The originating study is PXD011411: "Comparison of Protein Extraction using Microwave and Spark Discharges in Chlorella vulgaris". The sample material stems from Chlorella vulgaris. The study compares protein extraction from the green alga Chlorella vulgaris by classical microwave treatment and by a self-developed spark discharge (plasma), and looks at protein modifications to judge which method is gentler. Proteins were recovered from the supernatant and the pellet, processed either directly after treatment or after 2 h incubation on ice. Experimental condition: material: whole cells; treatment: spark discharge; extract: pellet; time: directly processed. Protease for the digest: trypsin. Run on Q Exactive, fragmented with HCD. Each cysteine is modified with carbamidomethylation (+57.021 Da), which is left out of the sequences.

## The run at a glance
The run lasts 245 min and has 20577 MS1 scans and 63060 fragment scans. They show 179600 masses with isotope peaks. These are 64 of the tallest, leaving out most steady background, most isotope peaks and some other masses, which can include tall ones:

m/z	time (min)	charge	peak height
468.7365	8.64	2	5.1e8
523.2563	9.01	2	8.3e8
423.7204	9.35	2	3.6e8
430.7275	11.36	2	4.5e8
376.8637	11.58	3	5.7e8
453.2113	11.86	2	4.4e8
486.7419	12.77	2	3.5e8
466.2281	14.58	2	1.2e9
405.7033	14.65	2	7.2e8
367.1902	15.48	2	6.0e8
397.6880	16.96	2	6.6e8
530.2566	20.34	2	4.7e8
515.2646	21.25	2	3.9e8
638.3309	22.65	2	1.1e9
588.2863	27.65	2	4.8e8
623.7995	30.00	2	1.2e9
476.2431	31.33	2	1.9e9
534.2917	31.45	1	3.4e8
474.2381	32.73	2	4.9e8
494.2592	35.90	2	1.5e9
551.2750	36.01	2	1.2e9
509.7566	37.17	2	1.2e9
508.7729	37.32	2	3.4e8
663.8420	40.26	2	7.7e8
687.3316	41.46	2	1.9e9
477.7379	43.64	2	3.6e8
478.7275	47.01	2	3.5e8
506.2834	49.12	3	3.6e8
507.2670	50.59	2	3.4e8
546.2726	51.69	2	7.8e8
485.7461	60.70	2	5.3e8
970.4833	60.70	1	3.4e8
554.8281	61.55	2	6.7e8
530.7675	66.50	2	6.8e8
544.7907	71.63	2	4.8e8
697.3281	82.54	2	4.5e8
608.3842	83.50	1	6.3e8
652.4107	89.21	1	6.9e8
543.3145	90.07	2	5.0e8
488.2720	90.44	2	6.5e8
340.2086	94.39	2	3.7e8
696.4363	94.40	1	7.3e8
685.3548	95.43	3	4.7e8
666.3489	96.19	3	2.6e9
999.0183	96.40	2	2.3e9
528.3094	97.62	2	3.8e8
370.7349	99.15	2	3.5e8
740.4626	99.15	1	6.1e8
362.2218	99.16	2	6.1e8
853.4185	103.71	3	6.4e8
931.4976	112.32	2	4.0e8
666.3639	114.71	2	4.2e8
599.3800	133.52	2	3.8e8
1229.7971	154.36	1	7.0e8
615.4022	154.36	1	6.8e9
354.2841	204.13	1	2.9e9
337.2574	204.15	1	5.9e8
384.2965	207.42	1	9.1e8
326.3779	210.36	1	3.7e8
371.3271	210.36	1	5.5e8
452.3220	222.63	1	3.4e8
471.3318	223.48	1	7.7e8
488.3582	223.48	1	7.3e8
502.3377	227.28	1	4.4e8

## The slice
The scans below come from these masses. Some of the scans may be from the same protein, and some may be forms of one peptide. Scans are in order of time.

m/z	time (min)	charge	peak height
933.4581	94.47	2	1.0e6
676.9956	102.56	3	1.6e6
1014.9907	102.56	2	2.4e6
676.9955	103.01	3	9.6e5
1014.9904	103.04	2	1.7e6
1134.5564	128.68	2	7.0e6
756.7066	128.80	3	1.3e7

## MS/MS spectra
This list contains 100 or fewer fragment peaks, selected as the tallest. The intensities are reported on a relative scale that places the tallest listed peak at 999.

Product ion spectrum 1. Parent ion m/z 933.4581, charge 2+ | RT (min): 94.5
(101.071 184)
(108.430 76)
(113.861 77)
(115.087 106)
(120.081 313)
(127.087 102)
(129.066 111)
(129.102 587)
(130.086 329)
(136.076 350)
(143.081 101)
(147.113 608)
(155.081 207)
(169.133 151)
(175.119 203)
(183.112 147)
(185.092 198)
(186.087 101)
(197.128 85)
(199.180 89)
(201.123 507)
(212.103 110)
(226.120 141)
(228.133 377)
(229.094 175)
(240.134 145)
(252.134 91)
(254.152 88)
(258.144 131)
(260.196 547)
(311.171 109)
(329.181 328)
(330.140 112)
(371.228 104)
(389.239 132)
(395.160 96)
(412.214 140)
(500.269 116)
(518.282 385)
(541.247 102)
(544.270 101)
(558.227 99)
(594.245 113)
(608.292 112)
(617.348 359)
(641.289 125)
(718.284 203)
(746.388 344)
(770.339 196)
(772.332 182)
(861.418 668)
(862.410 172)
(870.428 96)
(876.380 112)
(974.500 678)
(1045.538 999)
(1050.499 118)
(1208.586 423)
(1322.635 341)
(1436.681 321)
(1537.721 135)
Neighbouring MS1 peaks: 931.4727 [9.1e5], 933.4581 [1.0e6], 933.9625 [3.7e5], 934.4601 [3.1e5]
Putative peptide: AGVTTNNYALDEVEELK 99%
Source protein: Photosystem I reaction center subunit IV (D9Q98_003953, A0A9D4TRA9)
Interpreted peaks:
101.071 → a_2
129.066 → b_2
129.102 → y_1-H2O
130.086 → y_1-NH3
136.076 → Imm-Y
147.113 → y_1
183.112 → internal-VT-H2O
201.123 → internal-VT
228.133 → b_3
229.094 → internal-NN
240.134 → internal-GVT-H2O
258.144 → internal-GVT
260.196 → y_2
311.171 → b_4-H2O
329.181 → b_4
330.140 → internal-TNN
371.228 → y_3-H2O
389.239 → y_3
412.214 → b_5-H2O
500.269 → y_4-H2O
518.282 → y_4
544.270 → b_6
617.348 → y_5
641.289 → b_7-NH3
746.388 → y_6
861.418 → y_7
974.500 → y_8
1045.538 → y_9
1208.586 → y_10
1322.635 → y_11
1436.681 → y_12
1537.721 → y_13

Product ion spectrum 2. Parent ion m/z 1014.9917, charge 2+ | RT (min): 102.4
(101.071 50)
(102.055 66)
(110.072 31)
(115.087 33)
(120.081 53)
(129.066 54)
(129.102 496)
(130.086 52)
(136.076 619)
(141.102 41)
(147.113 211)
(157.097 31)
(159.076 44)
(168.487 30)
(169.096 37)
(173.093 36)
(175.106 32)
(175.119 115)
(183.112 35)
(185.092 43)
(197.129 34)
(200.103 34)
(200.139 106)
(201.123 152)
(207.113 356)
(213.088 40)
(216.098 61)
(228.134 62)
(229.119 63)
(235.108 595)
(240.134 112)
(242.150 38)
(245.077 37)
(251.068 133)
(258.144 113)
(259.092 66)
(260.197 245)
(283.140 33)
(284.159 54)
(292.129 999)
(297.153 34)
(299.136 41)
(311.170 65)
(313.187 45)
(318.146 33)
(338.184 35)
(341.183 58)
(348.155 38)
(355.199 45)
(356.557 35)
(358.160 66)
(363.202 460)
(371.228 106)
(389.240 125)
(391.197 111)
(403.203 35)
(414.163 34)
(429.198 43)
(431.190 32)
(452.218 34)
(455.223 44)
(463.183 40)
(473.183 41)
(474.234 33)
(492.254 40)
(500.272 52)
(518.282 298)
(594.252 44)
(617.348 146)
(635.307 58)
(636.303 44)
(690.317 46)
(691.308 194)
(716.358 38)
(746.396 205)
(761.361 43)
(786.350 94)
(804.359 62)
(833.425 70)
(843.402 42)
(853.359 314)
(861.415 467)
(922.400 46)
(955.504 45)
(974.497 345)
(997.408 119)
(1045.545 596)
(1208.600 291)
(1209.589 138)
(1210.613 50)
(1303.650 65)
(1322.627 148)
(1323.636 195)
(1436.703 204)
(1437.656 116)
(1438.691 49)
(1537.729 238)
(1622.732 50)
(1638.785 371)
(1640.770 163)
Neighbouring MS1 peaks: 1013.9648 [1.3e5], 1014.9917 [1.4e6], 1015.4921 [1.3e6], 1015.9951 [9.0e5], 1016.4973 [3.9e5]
Relative to scan 1, the neutral mass is about 163.07 Da heavier. Recurring here: that scan's y_6, y_7, y_8, y_9, y_10, y_11, y_12 and y_13. Shifted by that mass: that scan's b_2 to 292.129 (b_3 here), b_3 to 391.197 (b_4 here), b_4 to 492.254 (b_5 here).
Putative peptide: YAGVTTNNYALDEVEELK 99%
Source protein: Photosystem I reaction center subunit IV (D9Q98_003953, A0A9D4TRA9)
Interpreted peaks:
101.071 → internal-AG-CO
102.055 → Imm-E
129.066 → internal-AG
129.102 → y_1-H2O
130.086 → y_1-NH3
136.076 → Imm-Y
147.113 → y_1
157.097 → internal-GV
183.112 → internal-VT-H2O
201.123 → internal-VT
207.113 → a_2
216.098 → internal-TN
228.134 → internal-AGV
229.119 → internal-LD
235.108 → b_2
240.134 → internal-GVT-H2O
245.077 → internal-DE
258.144 → internal-GVT
259.092 → internal-EE
260.197 → y_2
292.129 → b_3
358.160 → internal-LDE
363.202 → a_4
371.228 → y_3-H2O
389.240 → y_3
391.197 → b_4
429.198 → internal-ALDE
431.190 → internal-TTNN
474.234 → b_5-H2O
492.254 → b_5
500.272 → y_4-H2O
518.282 → y_4
617.348 → y_5
690.317 → b_7-NH3
746.396 → y_6
804.359 → b_8-NH3
843.402 → y_7-H2O
861.415 → y_7
974.497 → y_8
1045.545 → y_9
1208.600 → y_10
1322.627 → y_11
1323.636 → y_11 iso1
1436.703 → y_12
1537.729 → y_13
1622.732 → b_15-H2O
1638.785 → y_14
1640.770 → b_15

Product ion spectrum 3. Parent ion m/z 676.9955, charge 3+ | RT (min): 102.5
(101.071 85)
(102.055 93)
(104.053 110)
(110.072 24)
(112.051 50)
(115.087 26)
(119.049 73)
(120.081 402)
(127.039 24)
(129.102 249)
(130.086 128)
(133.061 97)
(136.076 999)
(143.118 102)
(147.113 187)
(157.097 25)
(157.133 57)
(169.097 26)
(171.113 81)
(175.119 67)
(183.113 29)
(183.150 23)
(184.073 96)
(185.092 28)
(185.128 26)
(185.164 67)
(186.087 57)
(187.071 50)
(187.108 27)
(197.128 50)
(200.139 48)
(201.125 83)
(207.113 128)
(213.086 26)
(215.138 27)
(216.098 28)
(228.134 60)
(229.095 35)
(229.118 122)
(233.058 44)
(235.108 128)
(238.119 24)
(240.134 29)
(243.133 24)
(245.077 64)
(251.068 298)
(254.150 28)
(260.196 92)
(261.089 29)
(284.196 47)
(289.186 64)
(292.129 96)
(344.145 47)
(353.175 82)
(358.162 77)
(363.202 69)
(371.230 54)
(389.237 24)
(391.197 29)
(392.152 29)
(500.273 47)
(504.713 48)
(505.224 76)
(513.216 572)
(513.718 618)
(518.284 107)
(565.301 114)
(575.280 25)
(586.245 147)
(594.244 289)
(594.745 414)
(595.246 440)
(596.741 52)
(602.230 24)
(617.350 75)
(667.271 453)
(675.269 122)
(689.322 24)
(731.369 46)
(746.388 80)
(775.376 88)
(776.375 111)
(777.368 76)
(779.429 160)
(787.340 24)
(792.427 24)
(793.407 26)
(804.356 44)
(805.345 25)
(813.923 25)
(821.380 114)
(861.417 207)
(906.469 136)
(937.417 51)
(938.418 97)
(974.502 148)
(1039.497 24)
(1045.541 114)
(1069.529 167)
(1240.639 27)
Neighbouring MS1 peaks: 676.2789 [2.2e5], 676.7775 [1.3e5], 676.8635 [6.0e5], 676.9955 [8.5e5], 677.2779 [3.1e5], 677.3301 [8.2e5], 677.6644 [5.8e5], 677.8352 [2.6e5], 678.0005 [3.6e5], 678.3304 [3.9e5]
The same neutral mass as scan 2, at another charge and at about the same time. The peaks in common include scan 2's y_2, y_3, y_4, y_5, y_6, y_7, y_8 and y_9.
Putative peptide: YAGVTTNNYALDEVEELK 99%
Source protein: Photosystem I reaction center subunit IV (D9Q98_003953, A0A9D4TRA9)
Interpreted peaks:
102.055 → Imm-E
129.102 → y_1-H2O
130.086 → y_1-NH3
136.076 → Imm-Y
147.113 → y_1
207.113 → a_2
228.134 → internal-AGV
235.108 → b_2
260.196 → y_2
292.129 → b_3
344.145 → internal-DEV
358.162 → internal-LDE
363.202 → a_4
371.230 → y_3-H2O
389.237 → y_3
391.197 → b_4
500.273 → y_4-H2O
518.284 → y_4
575.280 → b_6-H2O
617.350 → y_5
689.322 → b_7-H2O
746.388 → y_6
804.356 → b_8-NH3
821.380 → b_8
861.417 → y_7
974.502 → y_8
1045.541 → y_9

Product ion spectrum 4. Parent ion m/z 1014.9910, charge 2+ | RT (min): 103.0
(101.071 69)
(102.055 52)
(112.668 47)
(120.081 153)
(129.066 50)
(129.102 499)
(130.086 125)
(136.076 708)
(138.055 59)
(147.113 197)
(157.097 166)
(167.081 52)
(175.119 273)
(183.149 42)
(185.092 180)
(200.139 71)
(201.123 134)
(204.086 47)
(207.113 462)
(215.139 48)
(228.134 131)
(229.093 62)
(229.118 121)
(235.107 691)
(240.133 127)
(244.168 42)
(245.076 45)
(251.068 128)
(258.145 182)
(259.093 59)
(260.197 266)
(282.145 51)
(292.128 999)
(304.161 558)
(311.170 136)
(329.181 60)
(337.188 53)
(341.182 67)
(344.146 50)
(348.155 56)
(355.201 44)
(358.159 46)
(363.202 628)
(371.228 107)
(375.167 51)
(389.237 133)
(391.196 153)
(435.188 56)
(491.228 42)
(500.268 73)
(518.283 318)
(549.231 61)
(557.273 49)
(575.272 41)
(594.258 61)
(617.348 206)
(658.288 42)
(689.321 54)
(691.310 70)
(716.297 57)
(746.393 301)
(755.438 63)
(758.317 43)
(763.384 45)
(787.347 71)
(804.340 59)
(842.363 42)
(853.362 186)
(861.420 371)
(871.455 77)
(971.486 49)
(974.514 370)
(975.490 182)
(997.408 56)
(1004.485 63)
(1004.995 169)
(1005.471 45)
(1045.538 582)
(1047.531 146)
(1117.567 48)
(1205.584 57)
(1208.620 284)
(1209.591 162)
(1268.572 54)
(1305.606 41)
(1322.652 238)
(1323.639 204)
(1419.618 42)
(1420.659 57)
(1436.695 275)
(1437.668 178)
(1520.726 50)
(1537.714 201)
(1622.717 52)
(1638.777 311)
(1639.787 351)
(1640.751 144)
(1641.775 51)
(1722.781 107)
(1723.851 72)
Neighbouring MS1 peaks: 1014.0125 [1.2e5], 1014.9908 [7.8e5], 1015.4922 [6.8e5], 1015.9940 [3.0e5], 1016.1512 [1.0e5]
The same precursor as scan 2. Recurring here: that scan's y_7, y_8, y_9, y_10, y_11, y_12, y_13 and y_14.
Putative peptide: YAGVTTNNYALDEVEELK 99%
Source protein: Photosystem I reaction center subunit IV (D9Q98_003953, A0A9D4TRA9)
Interpreted peaks:
101.071 → internal-AG-CO
102.055 → Imm-E
129.066 → internal-AG
129.102 → y_1-H2O
130.086 → y_1-NH3
136.076 → Imm-Y
147.113 → y_1
157.097 → internal-GV
201.123 → internal-VT
207.113 → a_2
228.134 → internal-AGV
229.093 → internal-NN
229.118 → internal-LD
235.107 → b_2
240.133 → internal-GVT-H2O
245.076 → internal-DE
258.145 → internal-GVT
259.093 → internal-EE
260.197 → y_2
292.128 → b_3
329.181 → internal-AGVT
344.146 → internal-DEV
358.159 → internal-LDE
363.202 → a_4
371.228 → y_3-H2O
389.237 → y_3
391.196 → b_4
500.268 → y_4-H2O
518.283 → y_4
575.272 → b_6-H2O
617.348 → y_5
689.321 → b_7-H2O
746.393 → y_6
804.340 → b_8-NH3
861.420 → y_7
974.514 → y_8
1045.538 → y_9
1208.620 → y_10
1305.606 → y_11-NH3
1322.652 → y_11
1436.695 → y_12
1520.726 → y_13-NH3
1537.714 → y_13
1622.717 → b_15-H2O
1638.777 → y_14
1639.787 → y_14 iso1
1640.751 → b_15

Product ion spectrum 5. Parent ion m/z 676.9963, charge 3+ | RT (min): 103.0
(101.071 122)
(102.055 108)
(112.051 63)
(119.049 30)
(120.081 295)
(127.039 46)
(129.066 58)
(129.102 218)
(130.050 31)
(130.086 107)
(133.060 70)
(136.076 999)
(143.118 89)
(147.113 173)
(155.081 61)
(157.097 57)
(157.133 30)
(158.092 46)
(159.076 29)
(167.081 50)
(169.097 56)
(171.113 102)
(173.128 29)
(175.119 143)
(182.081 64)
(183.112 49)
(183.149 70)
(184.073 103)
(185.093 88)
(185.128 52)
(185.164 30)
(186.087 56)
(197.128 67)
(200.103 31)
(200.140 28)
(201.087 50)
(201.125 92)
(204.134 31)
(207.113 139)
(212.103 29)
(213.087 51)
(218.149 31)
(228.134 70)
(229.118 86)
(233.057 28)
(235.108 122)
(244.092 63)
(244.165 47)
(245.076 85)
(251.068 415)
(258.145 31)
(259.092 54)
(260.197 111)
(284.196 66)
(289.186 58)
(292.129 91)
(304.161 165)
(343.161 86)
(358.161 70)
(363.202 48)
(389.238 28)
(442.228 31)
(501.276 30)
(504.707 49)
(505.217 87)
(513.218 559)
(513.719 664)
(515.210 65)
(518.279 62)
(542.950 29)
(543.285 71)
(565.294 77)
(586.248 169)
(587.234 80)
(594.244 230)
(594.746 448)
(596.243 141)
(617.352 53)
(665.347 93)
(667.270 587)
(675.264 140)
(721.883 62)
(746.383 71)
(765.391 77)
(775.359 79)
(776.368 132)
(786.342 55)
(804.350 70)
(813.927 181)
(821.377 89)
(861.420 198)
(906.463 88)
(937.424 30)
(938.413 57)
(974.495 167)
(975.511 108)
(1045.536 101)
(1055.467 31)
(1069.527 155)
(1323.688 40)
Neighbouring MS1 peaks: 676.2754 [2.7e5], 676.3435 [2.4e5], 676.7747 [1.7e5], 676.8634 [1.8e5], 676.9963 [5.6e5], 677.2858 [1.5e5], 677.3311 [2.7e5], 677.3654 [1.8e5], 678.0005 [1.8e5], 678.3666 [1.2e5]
Same neutral mass as scan 4, at another charge and at about the same time. Recurring here: scan 4's y_2, y_3, y_4, y_5, y_6, y_7, y_8 and y_9.
Putative peptide: YAGVTTNNYALDEVEELK 99%
Source protein: Photosystem I reaction center subunit IV (D9Q98_003953, A0A9D4TRA9)
Interpreted peaks:
102.055 → Imm-E
129.102 → y_1-H2O
130.086 → y_1-NH3
136.076 → Imm-Y
147.113 → y_1
207.113 → a_2
228.134 → internal-AGV
235.108 → b_2
258.145 → internal-GVT
260.197 → y_2
292.129 → b_3
358.161 → internal-LDE
389.238 → y_3
518.279 → y_4
617.352 → y_5
746.383 → y_6
804.350 → b_8-NH3
821.377 → b_8
861.420 → y_7
974.495 → y_8
1045.536 → y_9
1055.467 → b_10

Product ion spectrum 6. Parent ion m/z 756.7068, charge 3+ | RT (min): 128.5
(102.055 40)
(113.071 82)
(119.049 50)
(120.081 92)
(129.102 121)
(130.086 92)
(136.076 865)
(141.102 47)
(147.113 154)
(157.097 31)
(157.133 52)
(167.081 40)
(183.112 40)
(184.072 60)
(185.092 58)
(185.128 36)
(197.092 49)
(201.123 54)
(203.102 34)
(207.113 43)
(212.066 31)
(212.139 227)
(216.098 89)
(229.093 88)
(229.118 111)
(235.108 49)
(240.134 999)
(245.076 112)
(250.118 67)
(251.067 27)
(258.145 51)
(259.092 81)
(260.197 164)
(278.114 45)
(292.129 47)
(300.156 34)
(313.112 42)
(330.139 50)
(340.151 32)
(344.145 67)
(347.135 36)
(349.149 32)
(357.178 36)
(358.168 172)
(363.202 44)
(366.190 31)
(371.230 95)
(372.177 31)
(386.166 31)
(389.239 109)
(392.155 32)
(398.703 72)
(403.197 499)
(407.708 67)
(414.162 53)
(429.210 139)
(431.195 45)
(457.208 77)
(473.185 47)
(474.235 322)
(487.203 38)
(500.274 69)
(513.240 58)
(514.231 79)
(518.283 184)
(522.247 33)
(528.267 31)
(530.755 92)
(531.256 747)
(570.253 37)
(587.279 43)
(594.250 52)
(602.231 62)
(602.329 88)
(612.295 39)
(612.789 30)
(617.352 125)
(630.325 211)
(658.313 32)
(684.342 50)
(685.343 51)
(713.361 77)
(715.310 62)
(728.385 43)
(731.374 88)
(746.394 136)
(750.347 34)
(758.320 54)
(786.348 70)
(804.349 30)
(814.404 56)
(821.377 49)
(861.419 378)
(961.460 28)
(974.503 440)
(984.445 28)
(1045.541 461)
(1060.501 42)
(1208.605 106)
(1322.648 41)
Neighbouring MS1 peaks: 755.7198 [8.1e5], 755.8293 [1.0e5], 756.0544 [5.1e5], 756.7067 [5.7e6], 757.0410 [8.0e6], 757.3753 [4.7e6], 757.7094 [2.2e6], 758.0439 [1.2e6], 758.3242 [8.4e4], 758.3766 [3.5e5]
Against scan 2, the neutral mass is about 239.13 Da heavier. The peaks in common include that scan's y_4, y_5, y_6, y_7, y_8, y_9, y_10 and y_11. Shifted by that mass: that scan's b_2 to 474.235 (b_4 here), b_3 to 531.256 (b_5 here), b_4 to 630.325 (b_6 here), b_5 to 731.374 (b_7 here).
Putative peptide: [Delta:H(2)C(2)]-VNYAGVTTNNYALDEVEELK 85%; else anything else 15%
Source protein: Photosystem I reaction center subunit IV (D9Q98_003953, A0A9D4TRA9)
Interpreted peaks:
102.055 → Imm-E
129.102 → y_1-H2O
130.086 → y_1-NH3
136.076 → Imm-Y
147.113 → y_1
157.097 → internal-GV
157.133 → internal-AL-CO
183.112 → internal-VT-H2O
185.092 → internal-TT-H2O
185.128 → internal-AL
201.123 → internal-VT
203.102 → internal-TT
207.113 → internal-YA-CO
212.139 → a_2
216.098 → internal-TN
229.093 → internal-NN
229.118 → internal-LD
235.108 → internal-YA
240.134 → b_2
245.076 → internal-DE
250.118 → internal-NY-CO
258.145 → internal-GVT
259.092 → internal-EE
260.197 → y_2
278.114 → internal-NY
292.129 → internal-YAG
300.156 → internal-ALD
330.139 → internal-TNN
344.145 → internal-DEV
349.149 → internal-NYA
371.230 → y_3-H2O
372.177 → internal-EEL
389.239 → y_3
392.155 → internal-NNY
403.197 → b_3
457.208 → b_4-NH3
473.185 → internal-DEVE
474.235 → b_4
487.203 → internal-EVEE
500.274 → y_4-H2O
513.240 → b_5-H2O
514.231 → b_5-NH3
518.283 → y_4
531.256 → b_5
602.329 → a_6
617.352 → y_5
630.325 → b_6
713.361 → b_7-H2O
728.385 → y_6-H2O
731.374 → b_7
746.394 → y_6
814.404 → b_8-H2O
861.419 → y_7
974.503 → y_8
1045.541 → y_9
1060.501 → b_10
1208.605 → y_10
1322.648 → y_11

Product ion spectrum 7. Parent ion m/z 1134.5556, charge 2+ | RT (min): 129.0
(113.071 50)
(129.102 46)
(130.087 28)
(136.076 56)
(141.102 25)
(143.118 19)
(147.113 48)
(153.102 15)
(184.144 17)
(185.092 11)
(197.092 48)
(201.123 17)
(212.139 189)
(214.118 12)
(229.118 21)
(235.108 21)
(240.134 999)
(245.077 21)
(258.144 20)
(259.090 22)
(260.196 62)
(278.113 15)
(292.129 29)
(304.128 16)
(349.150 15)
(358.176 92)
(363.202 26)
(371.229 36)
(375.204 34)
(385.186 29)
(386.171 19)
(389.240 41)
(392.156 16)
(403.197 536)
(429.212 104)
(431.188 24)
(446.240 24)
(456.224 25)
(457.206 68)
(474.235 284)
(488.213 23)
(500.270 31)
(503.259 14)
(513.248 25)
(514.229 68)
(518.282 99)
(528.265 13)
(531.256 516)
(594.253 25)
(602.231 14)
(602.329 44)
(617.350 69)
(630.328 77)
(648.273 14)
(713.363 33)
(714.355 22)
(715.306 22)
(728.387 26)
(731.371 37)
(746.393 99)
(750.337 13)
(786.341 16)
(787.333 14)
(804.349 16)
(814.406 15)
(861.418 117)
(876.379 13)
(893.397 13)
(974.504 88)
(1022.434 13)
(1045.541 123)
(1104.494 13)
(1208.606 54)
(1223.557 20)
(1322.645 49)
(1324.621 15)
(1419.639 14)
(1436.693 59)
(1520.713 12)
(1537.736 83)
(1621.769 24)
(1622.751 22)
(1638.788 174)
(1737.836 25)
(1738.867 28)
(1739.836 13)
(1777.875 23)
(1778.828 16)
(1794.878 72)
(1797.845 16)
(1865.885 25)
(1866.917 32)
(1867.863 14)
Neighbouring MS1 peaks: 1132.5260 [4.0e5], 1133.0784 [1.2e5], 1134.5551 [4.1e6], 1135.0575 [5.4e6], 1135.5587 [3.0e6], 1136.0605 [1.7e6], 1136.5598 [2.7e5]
Same neutral mass as scan 6, at another charge. Shared peaks include scan 6's y_4, y_5, y_6, y_7, y_8, y_9, y_10 and y_11.
Putative peptide: [Delta:H(2)C(2)]-VNYAGVTTNNYALDEVEELK 65%; else anything else 35%
Source protein: Photosystem I reaction center subunit IV (D9Q98_003953, A0A9D4TRA9), if the peptide is right
Interpreted peaks:
129.102 → y_1-H2O
130.087 → y_1-NH3
136.076 → Imm-Y
147.113 → y_1
201.123 → internal-VT
212.139 → a_2
229.118 → internal-LD
235.108 → internal-YA
240.134 → b_2
245.077 → internal-DE
258.144 → internal-GVT
260.196 → y_2
278.113 → internal-NY
292.129 → internal-YAG
349.150 → internal-NYA
371.229 → y_3-H2O
375.204 → a_3
385.186 → b_3-H2O
386.171 → b_3-NH3
389.240 → y_3
392.156 → internal-NNY
403.197 → b_3
431.188 → internal-TTNN
446.240 → a_4
456.224 → b_4-H2O
457.206 → b_4-NH3
474.235 → b_4
500.270 → y_4-H2O
503.259 → a_5
513.248 → b_5-H2O
514.229 → b_5-NH3
518.282 → y_4
531.256 → b_5
602.329 → a_6
617.350 → y_5
630.328 → b_6
713.363 → b_7-H2O
728.387 → y_6-H2O
731.371 → b_7
746.393 → y_6
814.406 → b_8-H2O
861.418 → y_7
974.504 → y_8
1045.541 → y_9
1208.606 → y_10
1322.645 → y_11
1436.693 → y_12
1520.713 → y_13-NH3
1537.736 → y_13
1621.769 → y_14-NH3
1638.788 → y_14
1794.878 → y_16

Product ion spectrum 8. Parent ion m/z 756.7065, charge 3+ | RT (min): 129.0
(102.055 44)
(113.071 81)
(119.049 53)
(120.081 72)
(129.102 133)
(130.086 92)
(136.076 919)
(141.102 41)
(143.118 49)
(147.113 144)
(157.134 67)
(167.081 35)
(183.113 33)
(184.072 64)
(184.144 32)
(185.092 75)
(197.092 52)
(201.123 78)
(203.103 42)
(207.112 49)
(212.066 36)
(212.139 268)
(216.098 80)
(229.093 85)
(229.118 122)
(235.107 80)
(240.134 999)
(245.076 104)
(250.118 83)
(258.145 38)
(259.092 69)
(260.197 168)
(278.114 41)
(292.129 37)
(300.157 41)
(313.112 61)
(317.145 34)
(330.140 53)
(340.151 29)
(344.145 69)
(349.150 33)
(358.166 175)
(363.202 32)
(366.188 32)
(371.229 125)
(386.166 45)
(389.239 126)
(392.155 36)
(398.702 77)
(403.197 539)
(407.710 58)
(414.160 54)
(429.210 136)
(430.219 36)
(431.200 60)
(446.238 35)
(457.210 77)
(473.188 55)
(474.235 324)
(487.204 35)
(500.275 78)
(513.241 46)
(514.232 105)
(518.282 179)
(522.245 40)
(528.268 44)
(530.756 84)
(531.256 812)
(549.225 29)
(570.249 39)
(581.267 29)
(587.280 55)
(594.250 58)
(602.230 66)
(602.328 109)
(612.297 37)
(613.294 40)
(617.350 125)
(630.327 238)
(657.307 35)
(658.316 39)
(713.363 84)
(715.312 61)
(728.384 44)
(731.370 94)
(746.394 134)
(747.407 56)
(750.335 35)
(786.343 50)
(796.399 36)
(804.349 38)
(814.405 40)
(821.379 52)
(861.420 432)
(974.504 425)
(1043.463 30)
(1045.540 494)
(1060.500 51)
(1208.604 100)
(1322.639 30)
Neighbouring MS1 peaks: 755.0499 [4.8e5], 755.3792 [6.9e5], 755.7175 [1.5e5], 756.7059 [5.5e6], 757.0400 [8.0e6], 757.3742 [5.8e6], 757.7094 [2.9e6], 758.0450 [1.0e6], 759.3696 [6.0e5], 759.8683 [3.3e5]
The same precursor as scan 6. Shared peaks include that scan's y_4, y_5, y_6, y_7, y_8, y_9, y_10 and y_11.
Putative peptide: [Delta:H(2)C(2)]-VNYAGVTTNNYALDEVEELK 80%; else anything else 20%
Source protein: Photosystem I reaction center subunit IV (D9Q98_003953, A0A9D4TRA9), if the peptide is right
Interpreted peaks:
102.055 → Imm-E
129.102 → y_1-H2O
130.086 → y_1-NH3
136.076 → Imm-Y
147.113 → y_1
183.113 → internal-VT-H2O
185.092 → internal-TT-H2O
201.123 → internal-VT
203.103 → internal-TT
207.112 → internal-YA-CO
212.139 → a_2
216.098 → internal-TN
229.093 → internal-NN
229.118 → internal-LD
235.107 → internal-YA
240.134 → b_2
245.076 → internal-DE
250.118 → internal-NY-CO
258.145 → internal-GVT
259.092 → internal-EE
260.197 → y_2
278.114 → internal-NY
292.129 → internal-YAG
300.157 → internal-ALD
317.145 → internal-TTN
330.140 → internal-TNN
344.145 → internal-DEV
349.150 → internal-NYA
371.229 → y_3-H2O
389.239 → y_3
392.155 → internal-NNY
403.197 → b_3
446.238 → a_4
457.210 → b_4-NH3
473.188 → internal-DEVE
474.235 → b_4
487.204 → internal-EVEE
500.275 → y_4-H2O
513.241 → b_5-H2O
514.232 → b_5-NH3
518.282 → y_4
531.256 → b_5
602.328 → a_6
613.294 → b_6-NH3
617.350 → y_5
630.327 → b_6
713.363 → b_7-H2O
728.384 → y_6-H2O
731.370 → b_7
746.394 → y_6
814.405 → b_8-H2O
861.420 → y_7
974.504 → y_8
1045.540 → y_9
1060.500 → b_10
1208.604 → y_10
1322.639 → y_11

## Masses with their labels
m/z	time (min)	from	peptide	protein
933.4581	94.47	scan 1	AGVTTNNYALDEVEELK	Photosystem I reaction center subunit IV (A0A9D4TRA9)
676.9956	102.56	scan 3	YAGVTTNNYALDEVEELK	Photosystem I reaction center subunit IV (A0A9D4TRA9)
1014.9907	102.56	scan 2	YAGVTTNNYALDEVEELK	Photosystem I reaction center subunit IV (A0A9D4TRA9)
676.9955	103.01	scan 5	YAGVTTNNYALDEVEELK	Photosystem I reaction center subunit IV (A0A9D4TRA9)
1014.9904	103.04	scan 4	YAGVTTNNYALDEVEELK	Photosystem I reaction center subunit IV (A0A9D4TRA9)
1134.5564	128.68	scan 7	[Delta:H(2)C(2)]-VNYAGVTTNNYALDEVEELK (uncertain)	Photosystem I reaction center subunit IV (A0A9D4TRA9), if the peptide is right
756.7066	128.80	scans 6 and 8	[Delta:H(2)C(2)]-VNYAGVTTNNYALDEVEELK	Photosystem I reaction center subunit IV (A0A9D4TRA9)

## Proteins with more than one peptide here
- Scans 1, 2, 3, 4, 5 and 6: 3 peptides of Photosystem I reaction center subunit IV (D9Q98_003953, A0A9D4TRA9). These scans cover residues 79-98 of its 98 residues. Scans 7 and 8 may belong here too.